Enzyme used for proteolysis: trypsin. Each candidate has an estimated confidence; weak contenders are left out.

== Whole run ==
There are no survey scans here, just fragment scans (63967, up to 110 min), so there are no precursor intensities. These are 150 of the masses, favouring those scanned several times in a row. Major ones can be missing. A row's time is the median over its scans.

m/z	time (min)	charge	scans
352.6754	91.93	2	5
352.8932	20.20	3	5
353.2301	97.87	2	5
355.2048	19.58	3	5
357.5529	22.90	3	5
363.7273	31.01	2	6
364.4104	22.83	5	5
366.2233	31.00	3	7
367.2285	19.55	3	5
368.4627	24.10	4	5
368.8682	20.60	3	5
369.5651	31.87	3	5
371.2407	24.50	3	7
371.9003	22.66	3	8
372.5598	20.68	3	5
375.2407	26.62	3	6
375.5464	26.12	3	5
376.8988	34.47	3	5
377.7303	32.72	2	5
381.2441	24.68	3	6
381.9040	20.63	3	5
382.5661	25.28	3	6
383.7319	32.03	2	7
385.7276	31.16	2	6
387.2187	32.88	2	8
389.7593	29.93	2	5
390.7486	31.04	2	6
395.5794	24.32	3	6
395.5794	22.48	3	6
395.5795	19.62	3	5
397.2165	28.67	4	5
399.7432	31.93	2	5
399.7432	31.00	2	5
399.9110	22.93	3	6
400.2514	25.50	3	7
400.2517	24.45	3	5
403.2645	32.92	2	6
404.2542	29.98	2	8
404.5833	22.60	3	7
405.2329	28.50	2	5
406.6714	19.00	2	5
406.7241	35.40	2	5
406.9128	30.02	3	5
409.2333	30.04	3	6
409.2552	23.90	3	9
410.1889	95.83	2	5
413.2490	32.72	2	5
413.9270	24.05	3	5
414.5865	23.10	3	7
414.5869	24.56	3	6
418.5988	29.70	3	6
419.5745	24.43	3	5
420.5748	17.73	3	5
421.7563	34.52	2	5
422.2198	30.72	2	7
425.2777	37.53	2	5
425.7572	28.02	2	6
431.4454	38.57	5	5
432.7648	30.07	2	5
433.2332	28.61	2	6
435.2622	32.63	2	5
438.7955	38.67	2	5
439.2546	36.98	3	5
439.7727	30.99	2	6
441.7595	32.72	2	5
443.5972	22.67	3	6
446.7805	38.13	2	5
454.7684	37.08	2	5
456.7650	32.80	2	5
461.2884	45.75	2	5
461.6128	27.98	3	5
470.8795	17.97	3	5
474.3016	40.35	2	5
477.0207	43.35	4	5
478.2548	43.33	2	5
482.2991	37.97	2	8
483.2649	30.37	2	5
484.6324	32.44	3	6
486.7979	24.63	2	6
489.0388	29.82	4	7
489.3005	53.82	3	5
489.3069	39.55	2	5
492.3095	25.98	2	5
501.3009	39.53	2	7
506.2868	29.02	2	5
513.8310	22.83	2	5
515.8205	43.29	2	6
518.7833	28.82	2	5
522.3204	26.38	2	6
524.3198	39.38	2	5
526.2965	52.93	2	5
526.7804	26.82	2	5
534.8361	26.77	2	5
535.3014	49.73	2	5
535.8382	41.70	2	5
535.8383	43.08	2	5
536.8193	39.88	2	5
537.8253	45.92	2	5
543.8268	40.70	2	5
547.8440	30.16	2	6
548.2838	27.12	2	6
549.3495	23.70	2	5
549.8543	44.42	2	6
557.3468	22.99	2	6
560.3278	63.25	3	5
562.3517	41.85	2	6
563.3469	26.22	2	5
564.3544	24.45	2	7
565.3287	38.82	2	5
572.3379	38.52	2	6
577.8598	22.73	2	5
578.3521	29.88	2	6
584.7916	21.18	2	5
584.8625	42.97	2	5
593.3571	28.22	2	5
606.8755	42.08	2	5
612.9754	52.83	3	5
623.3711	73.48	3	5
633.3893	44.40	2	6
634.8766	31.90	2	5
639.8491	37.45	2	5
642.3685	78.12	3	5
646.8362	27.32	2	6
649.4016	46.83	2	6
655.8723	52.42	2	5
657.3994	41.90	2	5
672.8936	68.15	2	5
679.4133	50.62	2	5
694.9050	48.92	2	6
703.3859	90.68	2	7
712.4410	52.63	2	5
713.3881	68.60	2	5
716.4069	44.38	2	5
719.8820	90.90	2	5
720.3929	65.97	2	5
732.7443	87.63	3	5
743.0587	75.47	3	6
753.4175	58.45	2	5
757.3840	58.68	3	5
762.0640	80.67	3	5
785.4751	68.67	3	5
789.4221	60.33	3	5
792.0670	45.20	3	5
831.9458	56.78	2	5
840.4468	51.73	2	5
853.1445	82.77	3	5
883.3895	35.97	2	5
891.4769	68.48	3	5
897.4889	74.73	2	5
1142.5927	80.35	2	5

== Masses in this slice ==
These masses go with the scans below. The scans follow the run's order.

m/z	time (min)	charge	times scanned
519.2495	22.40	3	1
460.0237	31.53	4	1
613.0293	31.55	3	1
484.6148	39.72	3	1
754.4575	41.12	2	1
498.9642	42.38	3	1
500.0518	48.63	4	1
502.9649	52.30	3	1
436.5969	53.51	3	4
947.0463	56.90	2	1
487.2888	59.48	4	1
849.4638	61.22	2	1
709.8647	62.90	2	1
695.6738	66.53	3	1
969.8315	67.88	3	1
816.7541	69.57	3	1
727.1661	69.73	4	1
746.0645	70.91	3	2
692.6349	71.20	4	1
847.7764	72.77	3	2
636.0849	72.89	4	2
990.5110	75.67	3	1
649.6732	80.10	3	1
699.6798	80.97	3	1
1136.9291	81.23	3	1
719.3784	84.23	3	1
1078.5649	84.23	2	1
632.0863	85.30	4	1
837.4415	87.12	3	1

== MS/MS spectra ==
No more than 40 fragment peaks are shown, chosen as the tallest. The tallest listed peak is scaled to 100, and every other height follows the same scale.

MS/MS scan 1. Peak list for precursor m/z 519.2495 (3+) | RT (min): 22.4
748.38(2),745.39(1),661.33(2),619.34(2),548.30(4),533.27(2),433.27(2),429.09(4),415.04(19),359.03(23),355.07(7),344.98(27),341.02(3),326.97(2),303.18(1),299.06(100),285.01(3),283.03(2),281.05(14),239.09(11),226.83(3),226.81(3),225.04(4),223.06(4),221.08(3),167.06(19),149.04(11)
Candidates:
  (tmtpro)-QDAEM(ox)QTEQR: 90%
Ion assignments: 303.18 is y2, 433.27 is b1, 533.27 is y4, 548.30 is b2, 619.34 is b3, 661.33 is y5, 748.38 is b4

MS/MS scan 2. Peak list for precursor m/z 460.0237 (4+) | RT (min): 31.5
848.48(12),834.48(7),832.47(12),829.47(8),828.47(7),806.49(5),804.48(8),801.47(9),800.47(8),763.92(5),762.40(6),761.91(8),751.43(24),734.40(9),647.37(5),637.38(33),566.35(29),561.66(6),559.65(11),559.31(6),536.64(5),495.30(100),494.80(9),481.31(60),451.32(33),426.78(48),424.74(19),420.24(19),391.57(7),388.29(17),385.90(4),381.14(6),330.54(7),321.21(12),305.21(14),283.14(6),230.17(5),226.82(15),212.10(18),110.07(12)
Candidates:
  (tmtpro)-DK(tmtpro)HPNADK(tmtpro): 99%
Ion assignments: 110.07 is imm H, 212.10 is PN internal, 283.14 is PNA internal, 305.21 is whole tag, 330.54 is b3 3+, 420.24 is b1, 424.74 is y5 2+, 426.78 is b2 2+, 451.32 is y1, 495.30 is b3 2+, 566.35 is y2, 637.38 is y3, 734.40 is y4-NH3, 751.43 is y4, 848.48 is y5

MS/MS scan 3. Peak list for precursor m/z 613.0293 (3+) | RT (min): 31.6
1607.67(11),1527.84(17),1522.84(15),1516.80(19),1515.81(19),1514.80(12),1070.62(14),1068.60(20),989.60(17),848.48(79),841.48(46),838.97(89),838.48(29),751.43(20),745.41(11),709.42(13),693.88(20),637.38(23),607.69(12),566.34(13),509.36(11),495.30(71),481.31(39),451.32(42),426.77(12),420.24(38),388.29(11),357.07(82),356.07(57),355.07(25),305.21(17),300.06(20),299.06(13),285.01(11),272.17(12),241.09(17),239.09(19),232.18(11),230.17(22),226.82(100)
The same neutral mass as scan 2, in a different charge state and at about the same time. The peaks in common include that scan's b1, b2 2+, b3 2+, y1, y2, y3, y4 and y5.
Candidates:
  (tmtpro)-DK(tmtpro)HPNADK(tmtpro): 99%
Ion assignments: 305.21 is whole tag, 420.24 is b1, 426.77 is b2 2+, 451.32 is y1, 495.30 is b3 2+, 566.34 is y2, 637.38 is y3, 693.88 is b7 2+, 709.42 is y7 2+, 751.43 is y4, 848.48 is y5, 989.60 is b3

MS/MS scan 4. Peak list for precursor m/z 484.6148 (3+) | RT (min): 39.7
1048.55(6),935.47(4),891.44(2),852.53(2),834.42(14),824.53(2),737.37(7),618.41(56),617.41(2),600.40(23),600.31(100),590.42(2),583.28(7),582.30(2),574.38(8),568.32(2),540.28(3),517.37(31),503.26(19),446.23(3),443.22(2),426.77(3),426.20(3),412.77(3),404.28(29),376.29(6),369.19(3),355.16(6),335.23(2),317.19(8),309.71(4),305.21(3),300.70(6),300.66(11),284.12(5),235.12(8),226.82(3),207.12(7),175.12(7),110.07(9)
Candidates:
  (tmtpro)-VITPHPGEAAR: 99%
Ion assignments: 110.07 is imm H, 175.12 is y1, 207.12 is PH-CO internal, 235.12 is PH internal, 284.12 is PGE internal, 300.66 is y6 2+, 305.21 is whole tag, 317.19 is y3, 355.16 is PGEA internal, 369.19 is y7 2+, 376.29 is a1, 404.28 is b1, 426.20 is PGEAA internal, 426.77 is b5 2+, 446.23 is y4, 503.26 is y5, 517.37 is b2, 568.32 is b8 2+, 582.30 is y6-H2O, 583.28 is y6-NH3, 590.42 is a3, 600.31 is y6, 600.40 is b3-H2O, 618.41 is b3, 737.37 is y7, 824.53 is a5, 834.42 is y8, 852.53 is b5, 935.47 is y9, 1048.55 is y10

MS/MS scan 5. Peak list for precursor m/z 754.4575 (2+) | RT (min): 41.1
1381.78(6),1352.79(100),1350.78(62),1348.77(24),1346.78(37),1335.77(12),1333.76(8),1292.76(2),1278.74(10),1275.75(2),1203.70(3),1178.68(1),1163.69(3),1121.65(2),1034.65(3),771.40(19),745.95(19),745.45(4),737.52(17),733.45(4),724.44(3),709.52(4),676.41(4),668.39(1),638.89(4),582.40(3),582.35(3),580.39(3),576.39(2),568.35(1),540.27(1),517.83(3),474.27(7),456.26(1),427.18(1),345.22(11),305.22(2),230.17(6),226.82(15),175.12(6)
Candidates:
  (tmtpro)-K(tmtpro)PAEELGR: 98%
Ion assignments: 175.12 is y1, 305.22 is whole tag, 345.22 is y3, 427.18 is PAEE internal, 456.26 is y4-H2O, 474.27 is y4, 517.83 is b4 2+, 540.27 is PAEEL internal, 582.35 is b5 2+, 638.89 is b6 2+, 709.52 is a1, 737.52 is b1, 745.45 is p-H2O 2+, 745.95 is p-NH3 2+, 771.40 is y7, 1034.65 is b4, 1163.69 is b5

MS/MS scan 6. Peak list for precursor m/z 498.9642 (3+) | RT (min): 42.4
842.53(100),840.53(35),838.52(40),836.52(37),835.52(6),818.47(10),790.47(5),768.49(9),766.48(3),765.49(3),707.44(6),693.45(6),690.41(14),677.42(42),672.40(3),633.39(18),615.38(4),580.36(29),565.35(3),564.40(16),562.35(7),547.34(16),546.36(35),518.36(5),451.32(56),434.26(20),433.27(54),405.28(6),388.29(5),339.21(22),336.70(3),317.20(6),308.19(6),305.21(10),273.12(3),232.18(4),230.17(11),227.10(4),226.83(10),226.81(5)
Candidates:
  (tmtpro)-QLSGQPEK(tmtpro): 99%
Ion assignments: 227.10 is PE internal, 273.12 is SGQ internal, 305.21 is whole tag, 339.21 is y3 2+, 405.28 is a1, 433.27 is b1, 451.32 is y1, 518.36 is a2, 546.36 is b2, 562.35 is y2-H2O, 580.36 is y2, 615.38 is b3-H2O, 633.39 is b3, 672.40 is b4-H2O, 677.42 is y3, 690.41 is b4, 790.47 is a5, 818.47 is b5

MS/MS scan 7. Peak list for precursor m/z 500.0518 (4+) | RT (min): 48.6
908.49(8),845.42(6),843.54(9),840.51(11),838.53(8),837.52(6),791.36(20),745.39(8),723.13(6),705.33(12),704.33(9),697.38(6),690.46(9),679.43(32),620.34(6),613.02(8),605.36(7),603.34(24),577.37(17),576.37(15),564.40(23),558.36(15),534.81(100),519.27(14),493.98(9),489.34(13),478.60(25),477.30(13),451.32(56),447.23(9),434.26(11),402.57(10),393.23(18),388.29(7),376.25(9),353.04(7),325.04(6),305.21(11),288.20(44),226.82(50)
Candidates:
  (tmtpro)-K(tmtpro)SEDHIDLK(tmtpro): 90%
Ion assignments: 305.21 is whole tag, 402.57 is b5 3+, 451.32 is y1, 477.30 is b3 2+, 478.60 is b7 3+, 534.81 is b4 2+, 564.40 is y2, 603.34 is b5 2+, 679.43 is y3

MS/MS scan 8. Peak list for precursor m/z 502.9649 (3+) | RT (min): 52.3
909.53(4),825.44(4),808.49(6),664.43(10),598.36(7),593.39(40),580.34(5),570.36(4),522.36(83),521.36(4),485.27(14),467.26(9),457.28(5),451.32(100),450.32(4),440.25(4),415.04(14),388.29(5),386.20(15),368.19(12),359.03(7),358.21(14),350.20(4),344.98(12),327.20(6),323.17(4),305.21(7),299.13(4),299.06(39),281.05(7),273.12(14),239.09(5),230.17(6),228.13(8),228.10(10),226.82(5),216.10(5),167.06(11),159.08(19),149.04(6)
Candidates:
  SAGGIVLTGSAAAK(tmtpro): 99%
Ion assignments: 159.08 is b2, 216.10 is b3, 228.13 is GGI internal, 273.12 is b4, 305.21 is whole tag, 327.20 is GGIV internal, 358.21 is a5, 368.19 is b5-H2O, 386.20 is b5, 451.32 is y1, 457.28 is a6, 467.26 is b6-H2O, 485.27 is b6, 522.36 is y2, 570.36 is a7, 580.34 is b7-H2O, 593.39 is y3, 598.36 is b7, 664.43 is y4, 808.49 is y6, 825.44 is b10-H2O, 909.53 is y7

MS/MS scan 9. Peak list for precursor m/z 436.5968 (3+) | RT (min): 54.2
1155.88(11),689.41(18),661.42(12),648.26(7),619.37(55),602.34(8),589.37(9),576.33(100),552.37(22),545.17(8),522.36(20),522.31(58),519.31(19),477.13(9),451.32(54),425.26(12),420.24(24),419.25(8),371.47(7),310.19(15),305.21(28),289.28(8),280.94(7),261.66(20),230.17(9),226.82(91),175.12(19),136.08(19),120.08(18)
Candidates:
  (tmtpro)-DVGIPPHLR: 99%
Ion assignments: 175.12 is y1, 261.66 is y4 2+, 305.21 is whole tag, 310.19 is y5 2+, 420.24 is b1, 425.26 is y3, 519.31 is b2, 522.31 is y4, 576.33 is b3, 602.34 is y5-NH3, 619.37 is y5, 661.42 is a4, 689.41 is b4

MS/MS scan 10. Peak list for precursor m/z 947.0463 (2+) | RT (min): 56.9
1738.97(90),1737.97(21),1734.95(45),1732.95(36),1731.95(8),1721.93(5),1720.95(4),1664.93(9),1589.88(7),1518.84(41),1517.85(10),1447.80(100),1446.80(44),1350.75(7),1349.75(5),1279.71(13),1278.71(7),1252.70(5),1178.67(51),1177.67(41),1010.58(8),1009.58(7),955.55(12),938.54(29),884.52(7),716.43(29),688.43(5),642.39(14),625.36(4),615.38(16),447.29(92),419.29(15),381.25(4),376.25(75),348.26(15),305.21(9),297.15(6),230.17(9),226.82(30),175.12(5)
Candidates:
  (tmtpro)-AAPATPAAPAQPGLLSR: 99%
Ion assignments: 175.12 is y1, 297.15 is PAQ internal, 305.21 is whole tag, 348.26 is a1, 376.25 is b1, 381.25 is PGLL internal, 419.29 is a2, 447.29 is b2, 615.38 is b4, 625.36 is y6-NH3, 642.39 is y6, 688.43 is a5, 716.43 is b5, 884.52 is b7, 938.54 is y9, 955.55 is b8, 1009.58 is y10, 1010.58 is y10 isotope, 1177.67 is y12, 1178.67 is y12 isotope, 1278.71 is y13, 1349.75 is y14, 1350.75 is y14 isotope, 1446.80 is y15, 1517.85 is y16

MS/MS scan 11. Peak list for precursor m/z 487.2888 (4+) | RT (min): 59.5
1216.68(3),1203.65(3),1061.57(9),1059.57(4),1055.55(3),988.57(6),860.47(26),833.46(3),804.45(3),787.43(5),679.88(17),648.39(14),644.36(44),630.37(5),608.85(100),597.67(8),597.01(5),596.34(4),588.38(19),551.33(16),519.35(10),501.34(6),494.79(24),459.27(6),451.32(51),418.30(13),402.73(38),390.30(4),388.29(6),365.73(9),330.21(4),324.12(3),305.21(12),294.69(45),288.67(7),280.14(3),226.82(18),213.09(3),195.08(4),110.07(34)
Candidates:
  (tmtpro)-RDIDLALDAAHK(tmtpro): 99%
Ion assignments: 110.07 is imm H, 280.14 is AAH internal, 288.67 is b2 2+, 294.69 is y2 2+, 305.21 is whole tag, 330.21 is y3 2+, 365.73 is y4 2+, 402.73 is b4 2+, 451.32 is y1, 459.27 is b5 2+, 494.79 is b6 2+, 551.33 is b7 2+, 588.38 is y2, 608.85 is b8 2+, 644.36 is b9 2+, 679.88 is b10 2+, 787.43 is b4-NH3, 804.45 is b4, 988.57 is b6, 1216.68 is b8

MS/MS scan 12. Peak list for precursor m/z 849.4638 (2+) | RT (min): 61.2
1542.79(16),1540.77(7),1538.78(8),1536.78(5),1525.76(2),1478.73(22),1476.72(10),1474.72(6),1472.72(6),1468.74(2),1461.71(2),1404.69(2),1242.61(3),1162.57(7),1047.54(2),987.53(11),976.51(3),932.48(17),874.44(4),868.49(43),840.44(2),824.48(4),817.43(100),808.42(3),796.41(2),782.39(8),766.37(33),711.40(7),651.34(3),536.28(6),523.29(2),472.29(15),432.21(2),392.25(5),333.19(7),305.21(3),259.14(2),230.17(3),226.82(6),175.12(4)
Candidates:
  (tmtpro)-KYDIPVVMDSAR: 50%
  K(tmtpro)YDIPVVMDSAR: 15%
Localization is not certain.
Ion assignments (top candidate): 175.12 is y1, 305.21 is whole tag, 333.19 is y3, 711.40 is b3, 824.48 is b4, 874.44 is y8, 987.53 is y9

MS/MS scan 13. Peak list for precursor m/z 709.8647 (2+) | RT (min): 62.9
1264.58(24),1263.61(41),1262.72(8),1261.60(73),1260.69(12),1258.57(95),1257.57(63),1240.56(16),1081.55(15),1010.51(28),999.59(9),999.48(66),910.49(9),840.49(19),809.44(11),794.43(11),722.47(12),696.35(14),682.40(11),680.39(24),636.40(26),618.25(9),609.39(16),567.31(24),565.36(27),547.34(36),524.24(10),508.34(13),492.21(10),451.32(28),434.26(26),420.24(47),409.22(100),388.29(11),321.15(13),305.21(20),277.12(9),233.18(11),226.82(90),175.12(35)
Candidates:
  (tmtpro)-DFLNTN(deam)AYR: 99%
Ion assignments: 175.12 is y1, 305.21 is whole tag, 321.15 is y2-NH3, 409.22 is y3, 420.24 is b1, 524.24 is y4, 567.31 is b2, 680.39 is b3, 794.43 is b4, 999.48 is y8, 1010.51 is b6, 1081.55 is b7

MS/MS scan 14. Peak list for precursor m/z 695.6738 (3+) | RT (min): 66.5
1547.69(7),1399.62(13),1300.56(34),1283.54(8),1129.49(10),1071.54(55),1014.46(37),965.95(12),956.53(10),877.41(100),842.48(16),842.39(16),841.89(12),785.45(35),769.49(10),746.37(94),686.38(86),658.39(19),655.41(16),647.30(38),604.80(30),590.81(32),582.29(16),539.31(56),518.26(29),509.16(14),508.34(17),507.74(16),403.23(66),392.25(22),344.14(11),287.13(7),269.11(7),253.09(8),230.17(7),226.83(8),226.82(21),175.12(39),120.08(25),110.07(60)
Candidates:
  (tmtpro)-SFFVGNDHMVEDVER: 99%
Ion assignments: 110.07 is imm H, 120.08 is imm F, 175.12 is y1, 253.09 is DH internal, 269.11 is HM internal, 287.13 is y2-NH3, 344.14 is VED internal, 392.25 is b1, 403.23 is y3, 507.74 is y8 2+, 518.26 is y4, 539.31 is b2, 604.80 is b8 2+, 647.30 is y5, 658.39 is a3, 686.38 is b3, 746.37 is y6, 785.45 is b4, 841.89 is b12 2+, 842.39 is b12 2+ isotope, 842.48 is b5, 877.41 is y7, 1014.46 is y8, 1071.54 is b7, 1129.49 is y9, 1283.54 is y11-NH3, 1300.56 is y11, 1399.62 is y12

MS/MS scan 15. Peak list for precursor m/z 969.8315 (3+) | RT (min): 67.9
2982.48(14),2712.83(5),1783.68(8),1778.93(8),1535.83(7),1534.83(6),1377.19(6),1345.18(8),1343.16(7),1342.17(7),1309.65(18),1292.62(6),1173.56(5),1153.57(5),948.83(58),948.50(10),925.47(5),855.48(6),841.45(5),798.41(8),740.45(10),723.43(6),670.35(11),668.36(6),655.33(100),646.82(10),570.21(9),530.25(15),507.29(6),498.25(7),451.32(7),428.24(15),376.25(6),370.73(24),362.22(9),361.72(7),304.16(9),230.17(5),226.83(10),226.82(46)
Candidates:
  (tmtpro)-AMYQNM(ox)LVVIDPNQDDQPALRR: 90%
Ion assignments: 362.22 is y6-NH3 2+, 370.73 is y6 2+, 376.25 is b1, 428.24 is y7 2+, 507.29 is b2, 570.21 is PNQDD internal, 646.82 is y11-NH3 2+, 655.33 is y11 2+, 670.35 is b3, 723.43 is y6-NH3, 740.45 is y6, 798.41 is b4, 855.48 is y7, 948.50 is p-CH4SO 3+, 1292.62 is y11-NH3, 1309.65 is y11, 1534.83 is b11-CH4SO, 1535.83 is b11-CH4SO isotope

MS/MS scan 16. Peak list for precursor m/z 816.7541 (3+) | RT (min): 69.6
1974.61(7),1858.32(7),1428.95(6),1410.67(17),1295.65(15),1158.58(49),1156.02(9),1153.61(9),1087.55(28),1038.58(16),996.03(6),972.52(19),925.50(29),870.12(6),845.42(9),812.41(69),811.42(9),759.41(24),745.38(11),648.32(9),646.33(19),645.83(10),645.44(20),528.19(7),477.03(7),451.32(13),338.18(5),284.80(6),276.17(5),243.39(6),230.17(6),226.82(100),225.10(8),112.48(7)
Candidates:
  (tmtpro)-SSFADILN(deam)HADNVINQQTR: 99%
Ion assignments: 276.17 is y2, 645.83 is b9 2+, 646.33 is y5, 648.32 is y11 2+, 759.41 is y6, 812.41 is b5, 845.42 is b13 2+, 925.50 is b6, 972.52 is y8, 1038.58 is b7, 1087.55 is y9, 1153.61 is b8, 1158.58 is y10, 1295.65 is y11, 1410.67 is y12

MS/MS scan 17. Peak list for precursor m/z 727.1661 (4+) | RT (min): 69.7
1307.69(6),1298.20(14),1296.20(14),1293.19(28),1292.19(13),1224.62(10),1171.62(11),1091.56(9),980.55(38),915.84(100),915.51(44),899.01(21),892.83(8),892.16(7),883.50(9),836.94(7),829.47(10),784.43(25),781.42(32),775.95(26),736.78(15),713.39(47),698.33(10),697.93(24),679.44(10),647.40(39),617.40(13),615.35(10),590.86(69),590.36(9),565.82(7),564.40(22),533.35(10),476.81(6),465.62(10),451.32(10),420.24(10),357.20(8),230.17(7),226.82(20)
Candidates:
  (tmtpro)-DYDK(tmtpro)VQEADRVSLVDLK(tmtpro): 99%
Ion assignments: 420.24 is b1, 451.32 is y1, 564.40 is y2, 565.82 is b4 2+, 615.35 is b5 2+, 617.40 is y8 2+, 647.40 is DK(tmtpro)V internal, 698.33 is b3, 736.78 is y14 3+, 781.42 is b15 3+, 829.47 is y16 3+, 836.94 is b9 2+, 1171.62 is b15 2+

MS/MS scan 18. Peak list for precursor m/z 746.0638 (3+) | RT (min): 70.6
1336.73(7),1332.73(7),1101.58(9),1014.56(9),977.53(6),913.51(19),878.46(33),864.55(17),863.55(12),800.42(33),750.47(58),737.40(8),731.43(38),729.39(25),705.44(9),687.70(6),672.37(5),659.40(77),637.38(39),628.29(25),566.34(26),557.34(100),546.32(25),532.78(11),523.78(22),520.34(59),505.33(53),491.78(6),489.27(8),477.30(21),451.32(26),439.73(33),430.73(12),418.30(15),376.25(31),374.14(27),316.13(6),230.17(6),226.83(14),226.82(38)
Candidates:
  (tmtpro)-LSPEM(ox)VSASTLAGDPITAR: 99%
Ion assignments: 374.14 is PEM(ox) internal, 418.30 is b1, 505.33 is b2, 557.34 is y5, 672.37 is y6, 729.39 is y7, 731.43 is b4, 800.42 is y8, 878.46 is b5, 913.51 is y9, 977.53 is b6, 1014.56 is y10, 1101.58 is y11

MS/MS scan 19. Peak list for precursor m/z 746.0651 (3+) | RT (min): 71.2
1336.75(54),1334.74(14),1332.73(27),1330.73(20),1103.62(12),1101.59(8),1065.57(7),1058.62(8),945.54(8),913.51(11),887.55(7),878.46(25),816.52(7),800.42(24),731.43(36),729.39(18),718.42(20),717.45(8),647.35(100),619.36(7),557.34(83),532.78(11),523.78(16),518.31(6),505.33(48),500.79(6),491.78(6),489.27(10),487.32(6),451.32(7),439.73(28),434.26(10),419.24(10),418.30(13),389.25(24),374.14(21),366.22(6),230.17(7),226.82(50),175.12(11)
Same precursor as scan 18. Recurring here: scan 18's b2, b4, b5, y5, y7, y8, y9 and y11.
Candidates:
  (tmtpro)-LSPEM(ox)VSASTLAGDPITAR: 99%
Ion assignments: 175.12 is y1, 374.14 is PEM(ox) internal, 418.30 is b1, 487.32 is b2-H2O, 505.33 is b2, 557.34 is y5, 729.39 is y7, 731.43 is b4, 800.42 is y8, 878.46 is b5, 913.51 is y9, 1101.59 is y11
Probably mixed in: (tmtpro)-ELGLVATDTLR/2 at m/z 746.44, with 389.25 is y3, 717.45 is b4, 816.52 is b5, 887.55 is b6, 945.54 is y9, 1058.62 is y10, 1103.62 is b8

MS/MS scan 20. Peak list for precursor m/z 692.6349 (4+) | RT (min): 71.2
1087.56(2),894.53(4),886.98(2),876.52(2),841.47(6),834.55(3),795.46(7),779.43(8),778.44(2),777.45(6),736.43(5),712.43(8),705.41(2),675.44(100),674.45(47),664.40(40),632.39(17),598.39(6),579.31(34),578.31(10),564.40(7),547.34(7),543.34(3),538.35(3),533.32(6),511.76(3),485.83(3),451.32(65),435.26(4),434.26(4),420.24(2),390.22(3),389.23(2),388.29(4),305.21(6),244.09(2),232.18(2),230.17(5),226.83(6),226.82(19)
Candidates:
  (tmtpro)-LEFTVTGDEGTIDDK(tmtpro)SK(tmtpro): 98%
Ion assignments: 305.21 is whole tag, 451.32 is y1, 485.83 is y3 2+, 538.35 is y2, 543.34 is y4 2+, 547.34 is b2, 736.43 is y8 2+, 777.45 is b4-H2O, 795.46 is b4, 876.52 is b5-H2O, 886.98 is y11 2+, 894.53 is b5

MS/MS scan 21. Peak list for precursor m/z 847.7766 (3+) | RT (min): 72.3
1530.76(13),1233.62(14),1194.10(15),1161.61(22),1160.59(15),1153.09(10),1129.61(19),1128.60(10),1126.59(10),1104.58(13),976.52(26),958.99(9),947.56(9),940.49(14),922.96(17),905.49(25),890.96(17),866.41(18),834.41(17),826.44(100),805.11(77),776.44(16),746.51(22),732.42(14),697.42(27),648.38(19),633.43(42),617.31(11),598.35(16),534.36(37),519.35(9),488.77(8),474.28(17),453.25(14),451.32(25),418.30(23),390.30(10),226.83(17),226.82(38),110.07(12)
Candidates:
  (tmtpro)-ITEQEAQEM(ox)VDHLVM(ox)K(tmtpro): 99%
Ion assignments: 110.07 is imm H, 390.30 is a1, 418.30 is b1, 451.32 is y1, 474.28 is y5 2+, 519.35 is b2, 534.36 is y2-CH4SO, 598.35 is y2, 633.43 is y3-CH4SO, 648.38 is b3, 697.42 is y3, 746.51 is y4-CH4SO, 776.44 is b4, 826.44 is p-CH4SO 3+, 866.41 is b12 2+, 905.49 is b5, 922.96 is b13 2+, 947.56 is y5, 976.52 is b6, 1104.58 is b7, 1233.62 is b8, 1530.76 is b11-CH4SO

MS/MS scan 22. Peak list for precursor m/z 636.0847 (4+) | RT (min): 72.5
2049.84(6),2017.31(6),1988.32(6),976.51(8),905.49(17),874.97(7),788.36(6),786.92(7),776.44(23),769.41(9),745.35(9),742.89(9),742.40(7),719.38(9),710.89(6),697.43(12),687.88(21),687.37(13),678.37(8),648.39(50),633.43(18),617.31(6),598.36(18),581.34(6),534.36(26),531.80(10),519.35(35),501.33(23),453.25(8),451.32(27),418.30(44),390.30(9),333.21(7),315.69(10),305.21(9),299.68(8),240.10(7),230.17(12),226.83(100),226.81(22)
The same neutral mass as scan 21, at another charge and at about the same time. Shared peaks include scan 21's b2, b3, b4, b5, b6, y1, y2 and y3.
Candidates:
  (tmtpro)-ITEQEAQEM(ox)VDHLVM(ox)K(tmtpro): 99%
Ion assignments: 299.68 is y2 2+, 305.21 is whole tag, 390.30 is a1, 418.30 is b1, 451.32 is y1, 501.33 is b2-H2O, 519.35 is b2, 531.80 is y6 2+, 534.36 is y2-CH4SO, 581.34 is y7 2+, 598.36 is y2, 633.43 is y3-CH4SO, 648.39 is b3, 687.37 is y9-CH4SO 2+, 687.88 is y9-CH4SO 2+ isotope, 697.43 is y3, 719.38 is y9 2+, 776.44 is b4, 905.49 is b5, 976.51 is b6

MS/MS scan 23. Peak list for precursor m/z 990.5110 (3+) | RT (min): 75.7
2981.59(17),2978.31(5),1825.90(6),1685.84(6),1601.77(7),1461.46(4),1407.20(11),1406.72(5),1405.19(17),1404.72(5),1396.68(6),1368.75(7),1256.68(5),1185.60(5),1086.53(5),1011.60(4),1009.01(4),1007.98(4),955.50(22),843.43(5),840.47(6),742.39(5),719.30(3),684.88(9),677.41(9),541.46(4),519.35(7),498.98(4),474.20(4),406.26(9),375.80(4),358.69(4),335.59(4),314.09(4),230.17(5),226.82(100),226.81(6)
Candidates:
  (tmtpro)-TISAYDMVVSDDIYGK(tmtpro)EQNGR: 99%
Ion assignments: 406.26 is b1, 519.35 is b2, 677.41 is b4, 684.88 is y9 2+, 742.39 is y10 2+, 840.47 is b5, 843.43 is y12 2+, 955.50 is b6, 1086.53 is b7, 1185.60 is b8, 1368.75 is y9, 1601.77 is b12, 1685.84 is y12

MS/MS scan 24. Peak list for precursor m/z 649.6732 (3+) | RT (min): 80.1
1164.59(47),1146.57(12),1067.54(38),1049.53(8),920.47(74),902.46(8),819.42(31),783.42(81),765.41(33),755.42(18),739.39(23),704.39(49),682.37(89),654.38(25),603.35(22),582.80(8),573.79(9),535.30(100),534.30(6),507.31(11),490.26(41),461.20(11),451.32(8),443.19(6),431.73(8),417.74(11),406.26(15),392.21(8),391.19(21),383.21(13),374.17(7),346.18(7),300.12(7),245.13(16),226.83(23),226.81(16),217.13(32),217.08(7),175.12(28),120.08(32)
Candidates:
  (tmtpro)-TEFTPFTDTLVTDR: 99%
Ion assignments: 120.08 is imm F, 175.12 is y1, 217.08 is TD internal, 217.13 is PF-CO internal, 245.13 is PF internal, 346.18 is FTP internal, 374.17 is y3-NH3, 391.19 is y3, 406.26 is b1, 461.20 is PFTD internal, 490.26 is y4, 507.31 is a2, 535.30 is b2, 573.79 is y10-H2O 2+, 582.80 is y10 2+, 603.35 is y5, 654.38 is a3, 682.37 is b3, 704.39 is y6, 755.42 is a4, 765.41 is b4-H2O, 783.42 is b4, 819.42 is y7, 902.46 is y8-H2O, 920.47 is y8, 1049.53 is y9-H2O, 1067.54 is y9, 1146.57 is y10-H2O, 1164.59 is y10

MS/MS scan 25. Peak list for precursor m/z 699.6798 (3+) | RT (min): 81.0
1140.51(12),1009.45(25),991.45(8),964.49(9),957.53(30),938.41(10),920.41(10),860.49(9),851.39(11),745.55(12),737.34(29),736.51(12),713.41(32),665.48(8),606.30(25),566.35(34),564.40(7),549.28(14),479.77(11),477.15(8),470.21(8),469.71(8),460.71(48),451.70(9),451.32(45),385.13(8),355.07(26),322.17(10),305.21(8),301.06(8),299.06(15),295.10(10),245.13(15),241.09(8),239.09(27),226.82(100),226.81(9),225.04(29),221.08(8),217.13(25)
Candidates:
  (tmtpro)-EDGMNSAMPFFDK(tmtpro): 99%
Ion assignments: 305.21 is whole tag, 451.32 is y1, 549.28 is b2, 566.35 is y2, 606.30 is b3, 713.41 is y3, 737.34 is b4, 851.39 is b5, 860.49 is y4, 920.41 is b6-H2O, 938.41 is b6, 957.53 is y5, 991.45 is b7-H2O, 1009.45 is b7, 1140.51 is b8

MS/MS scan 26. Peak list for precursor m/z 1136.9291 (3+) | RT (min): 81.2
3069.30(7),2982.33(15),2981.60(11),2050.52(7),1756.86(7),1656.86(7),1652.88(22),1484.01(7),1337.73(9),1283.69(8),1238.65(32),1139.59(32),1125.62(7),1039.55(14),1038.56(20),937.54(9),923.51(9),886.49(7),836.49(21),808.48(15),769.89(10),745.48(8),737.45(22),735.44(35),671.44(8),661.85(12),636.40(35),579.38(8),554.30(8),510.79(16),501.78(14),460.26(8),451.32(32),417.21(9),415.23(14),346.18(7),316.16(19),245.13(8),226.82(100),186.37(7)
Candidates:
  (tmtpro)-M(ox)VAITTTSGTGSEVTPFAVVTDDATGQK(tmtpro): 80%
  (tmtpro)-M(ox)IAVTTTSGTGSEVTPFAVVTDDATGQK(tmtpro): 5%
Another sequence also explains some of the peaks.
Ion assignments (top candidate): 245.13 is PF internal, 316.16 is PFA internal, 346.18 is TPF internal, 415.23 is PFAV internal, 417.21 is TPFA internal, 451.32 is y1, 579.38 is y2, 636.40 is y3, 671.44 is b4-CH4SO, 735.44 is b4, 737.45 is y4, 808.48 is y5, 836.49 is b5, 923.51 is y6, 937.54 is b6, 1125.62 is b8, 1139.59 is y8, 1238.65 is y9, 1283.69 is b10, 1337.73 is y10, 1652.88 is y13

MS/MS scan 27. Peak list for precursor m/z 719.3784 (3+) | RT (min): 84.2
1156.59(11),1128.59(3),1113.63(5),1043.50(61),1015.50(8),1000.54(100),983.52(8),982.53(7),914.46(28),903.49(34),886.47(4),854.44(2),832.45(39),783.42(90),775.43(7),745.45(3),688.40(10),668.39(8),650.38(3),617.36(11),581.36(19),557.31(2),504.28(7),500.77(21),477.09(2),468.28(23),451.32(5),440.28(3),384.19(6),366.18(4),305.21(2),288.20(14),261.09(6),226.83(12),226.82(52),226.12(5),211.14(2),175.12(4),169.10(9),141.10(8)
Candidates:
  (tmtpro)-YLSDMELPAGSAISELR: 99%
Ion assignments: 141.10 is PA-CO internal, 169.10 is PA internal, 175.12 is y1, 211.14 is LP internal, 226.12 is PAG internal, 261.09 is ME internal, 288.20 is y2, 305.21 is whole tag, 384.19 is PAGSA internal, 440.28 is a1, 468.28 is b1, 500.77 is y10 2+, 504.28 is y4, 557.31 is y11 2+, 581.36 is b2, 617.36 is y5, 650.38 is b3-H2O, 668.39 is b3, 688.40 is y6, 775.43 is y7, 783.42 is b4, 832.45 is y8, 886.47 is y9-NH3, 903.49 is y9, 914.46 is b5, 982.53 is y10-H2O, 983.52 is y10-NH3, 1000.54 is y10, 1015.50 is a6, 1043.50 is b6, 1113.63 is y11, 1128.59 is a7, 1156.59 is b7

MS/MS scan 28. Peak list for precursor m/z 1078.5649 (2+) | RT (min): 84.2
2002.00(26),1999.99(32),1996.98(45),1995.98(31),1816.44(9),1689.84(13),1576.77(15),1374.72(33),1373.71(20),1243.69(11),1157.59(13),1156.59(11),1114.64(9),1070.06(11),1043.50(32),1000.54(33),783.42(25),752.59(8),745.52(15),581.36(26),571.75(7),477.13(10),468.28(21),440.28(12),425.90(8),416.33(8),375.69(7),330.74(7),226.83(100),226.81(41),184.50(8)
Same neutral mass as scan 27, at another charge and at about the same time. The peaks in common include that scan's b1, b2, b4, b6, b7 and y10.
Candidates:
  (tmtpro)-YLSDMELPAGSAISELR: 90%
Ion assignments: 440.28 is a1, 468.28 is b1, 581.36 is b2, 783.42 is b4, 1000.54 is y10, 1043.50 is b6, 1070.06 is p-NH3 2+, 1156.59 is b7, 1157.59 is b7 isotope, 1373.71 is y13, 1374.72 is y13 isotope

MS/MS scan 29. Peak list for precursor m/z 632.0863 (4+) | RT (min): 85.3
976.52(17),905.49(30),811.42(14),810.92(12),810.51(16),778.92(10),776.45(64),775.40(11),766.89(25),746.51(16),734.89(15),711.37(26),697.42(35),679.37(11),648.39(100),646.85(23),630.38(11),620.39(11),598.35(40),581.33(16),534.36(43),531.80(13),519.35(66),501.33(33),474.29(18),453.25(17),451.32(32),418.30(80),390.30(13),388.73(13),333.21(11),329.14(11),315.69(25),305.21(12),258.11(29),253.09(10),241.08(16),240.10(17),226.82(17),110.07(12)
Against scan 21, the neutral mass is about 15.99 Da lighter. Recurring here: that scan's b3, b4, b5, b6, y1, y2, y3 and y5 2+.
Candidates:
  (tmtpro)-ITEQEAQEMVDHLVM(ox)K(tmtpro): 99%
Ion assignments: 110.07 is imm H, 240.10 is EQ-H2O internal, 253.09 is DH internal, 258.11 is EQ internal, 305.21 is whole tag, 329.14 is QEA internal, 390.30 is a1, 418.30 is b1, 451.32 is y1, 474.29 is y5 2+, 501.33 is b2-H2O, 519.35 is b2, 531.80 is y6 2+, 534.36 is y2-CH4SO, 581.33 is y7 2+, 598.35 is y2, 620.39 is a3, 630.38 is b3-H2O, 646.85 is y8 2+, 648.39 is b3, 679.37 is y9-CH4SO 2+, 697.42 is y3, 711.37 is y9 2+, 746.51 is y4-CH4SO, 766.89 is y10-NH3 2+, 775.40 is y10 2+, 776.45 is b4, 778.92 is y11-CH4SO 2+, 810.51 is y4, 810.92 is y11 2+, 811.42 is y11 2+ isotope, 905.49 is b5, 976.52 is b6

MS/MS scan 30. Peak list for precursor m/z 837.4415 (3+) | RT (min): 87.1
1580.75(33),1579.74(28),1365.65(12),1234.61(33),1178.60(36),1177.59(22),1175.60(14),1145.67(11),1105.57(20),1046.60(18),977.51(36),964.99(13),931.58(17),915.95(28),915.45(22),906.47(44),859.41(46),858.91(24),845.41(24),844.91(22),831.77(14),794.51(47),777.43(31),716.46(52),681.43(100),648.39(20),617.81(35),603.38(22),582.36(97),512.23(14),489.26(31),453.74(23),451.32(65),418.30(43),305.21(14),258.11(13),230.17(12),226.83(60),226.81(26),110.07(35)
Relative to scan 29, this peptide measures about 15.01 Da lighter. Recurring here: that scan's b1, b3 and y1.
Candidates:
  (tmtpro)-ITEQ(deam)EAQEMVDHLVMK(tmtpro): 99%
Ion assignments: 110.07 is imm H, 258.11 is QE internal, 305.21 is whole tag, 418.30 is b1, 451.32 is y1, 582.36 is y2, 648.39 is b3, 681.43 is y3, 777.43 is b4, 794.51 is y4, 831.77 is p-NH3 3+, 858.91 is b12 2+, 859.41 is b12 2+ isotope, 906.47 is b5, 915.45 is b13 2+, 915.95 is b13 2+ isotope, 931.58 is y5, 964.99 is b14 2+, 977.51 is b6, 1046.60 is y6, 1105.57 is b7, 1145.67 is y7, 1234.61 is b8, 1365.65 is b9, 1579.74 is b11, 1580.75 is b11 isotope

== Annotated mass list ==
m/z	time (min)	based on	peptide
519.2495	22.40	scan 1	(tmtpro)-QDAEM(ox)QTEQR
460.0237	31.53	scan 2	(tmtpro)-DK(tmtpro)HPNADK(tmtpro)
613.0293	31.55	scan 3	(tmtpro)-DK(tmtpro)HPNADK(tmtpro)
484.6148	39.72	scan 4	(tmtpro)-VITPHPGEAAR
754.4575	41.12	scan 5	(tmtpro)-K(tmtpro)PAEELGR
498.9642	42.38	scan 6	(tmtpro)-QLSGQPEK(tmtpro)
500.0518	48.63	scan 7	(tmtpro)-K(tmtpro)SEDHIDLK(tmtpro)
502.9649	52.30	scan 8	SAGGIVLTGSAAAK(tmtpro)
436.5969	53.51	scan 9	(tmtpro)-DVGIPPHLR
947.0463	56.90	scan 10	(tmtpro)-AAPATPAAPAQPGLLSR
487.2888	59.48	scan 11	(tmtpro)-RDIDLALDAAHK(tmtpro)
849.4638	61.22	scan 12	(tmtpro)-KYDIPVVMDSAR (uncertain)
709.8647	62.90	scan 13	(tmtpro)-DFLNTN(deam)AYR
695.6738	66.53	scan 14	(tmtpro)-SFFVGNDHMVEDVER
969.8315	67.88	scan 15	(tmtpro)-AMYQNM(ox)LVVIDPNQDDQPALRR
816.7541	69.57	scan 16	(tmtpro)-SSFADILN(deam)HADNVINQQTR
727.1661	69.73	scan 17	(tmtpro)-DYDK(tmtpro)VQEADRVSLVDLK(tmtpro)
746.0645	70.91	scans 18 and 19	(tmtpro)-LSPEM(ox)VSASTLAGDPITAR
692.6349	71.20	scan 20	(tmtpro)-LEFTVTGDEGTIDDK(tmtpro)SK(tmtpro)
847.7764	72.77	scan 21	(tmtpro)-ITEQEAQEM(ox)VDHLVM(ox)K(tmtpro)
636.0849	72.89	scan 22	(tmtpro)-ITEQEAQEM(ox)VDHLVM(ox)K(tmtpro)
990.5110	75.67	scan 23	(tmtpro)-TISAYDMVVSDDIYGK(tmtpro)EQNGR
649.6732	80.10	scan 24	(tmtpro)-TEFTPFTDTLVTDR
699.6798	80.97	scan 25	(tmtpro)-EDGMNSAMPFFDK(tmtpro)
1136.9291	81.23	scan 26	(tmtpro)-M(ox)VAITTTSGTGSEVTPFAVVTDDATGQK(tmtpro) (uncertain)
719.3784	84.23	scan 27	(tmtpro)-YLSDMELPAGSAISELR
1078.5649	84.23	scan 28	(tmtpro)-YLSDMELPAGSAISELR
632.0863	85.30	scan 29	(tmtpro)-ITEQEAQEMVDHLVM(ox)K(tmtpro)
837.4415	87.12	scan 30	(tmtpro)-ITEQ(deam)EAQEMVDHLVMK(tmtpro)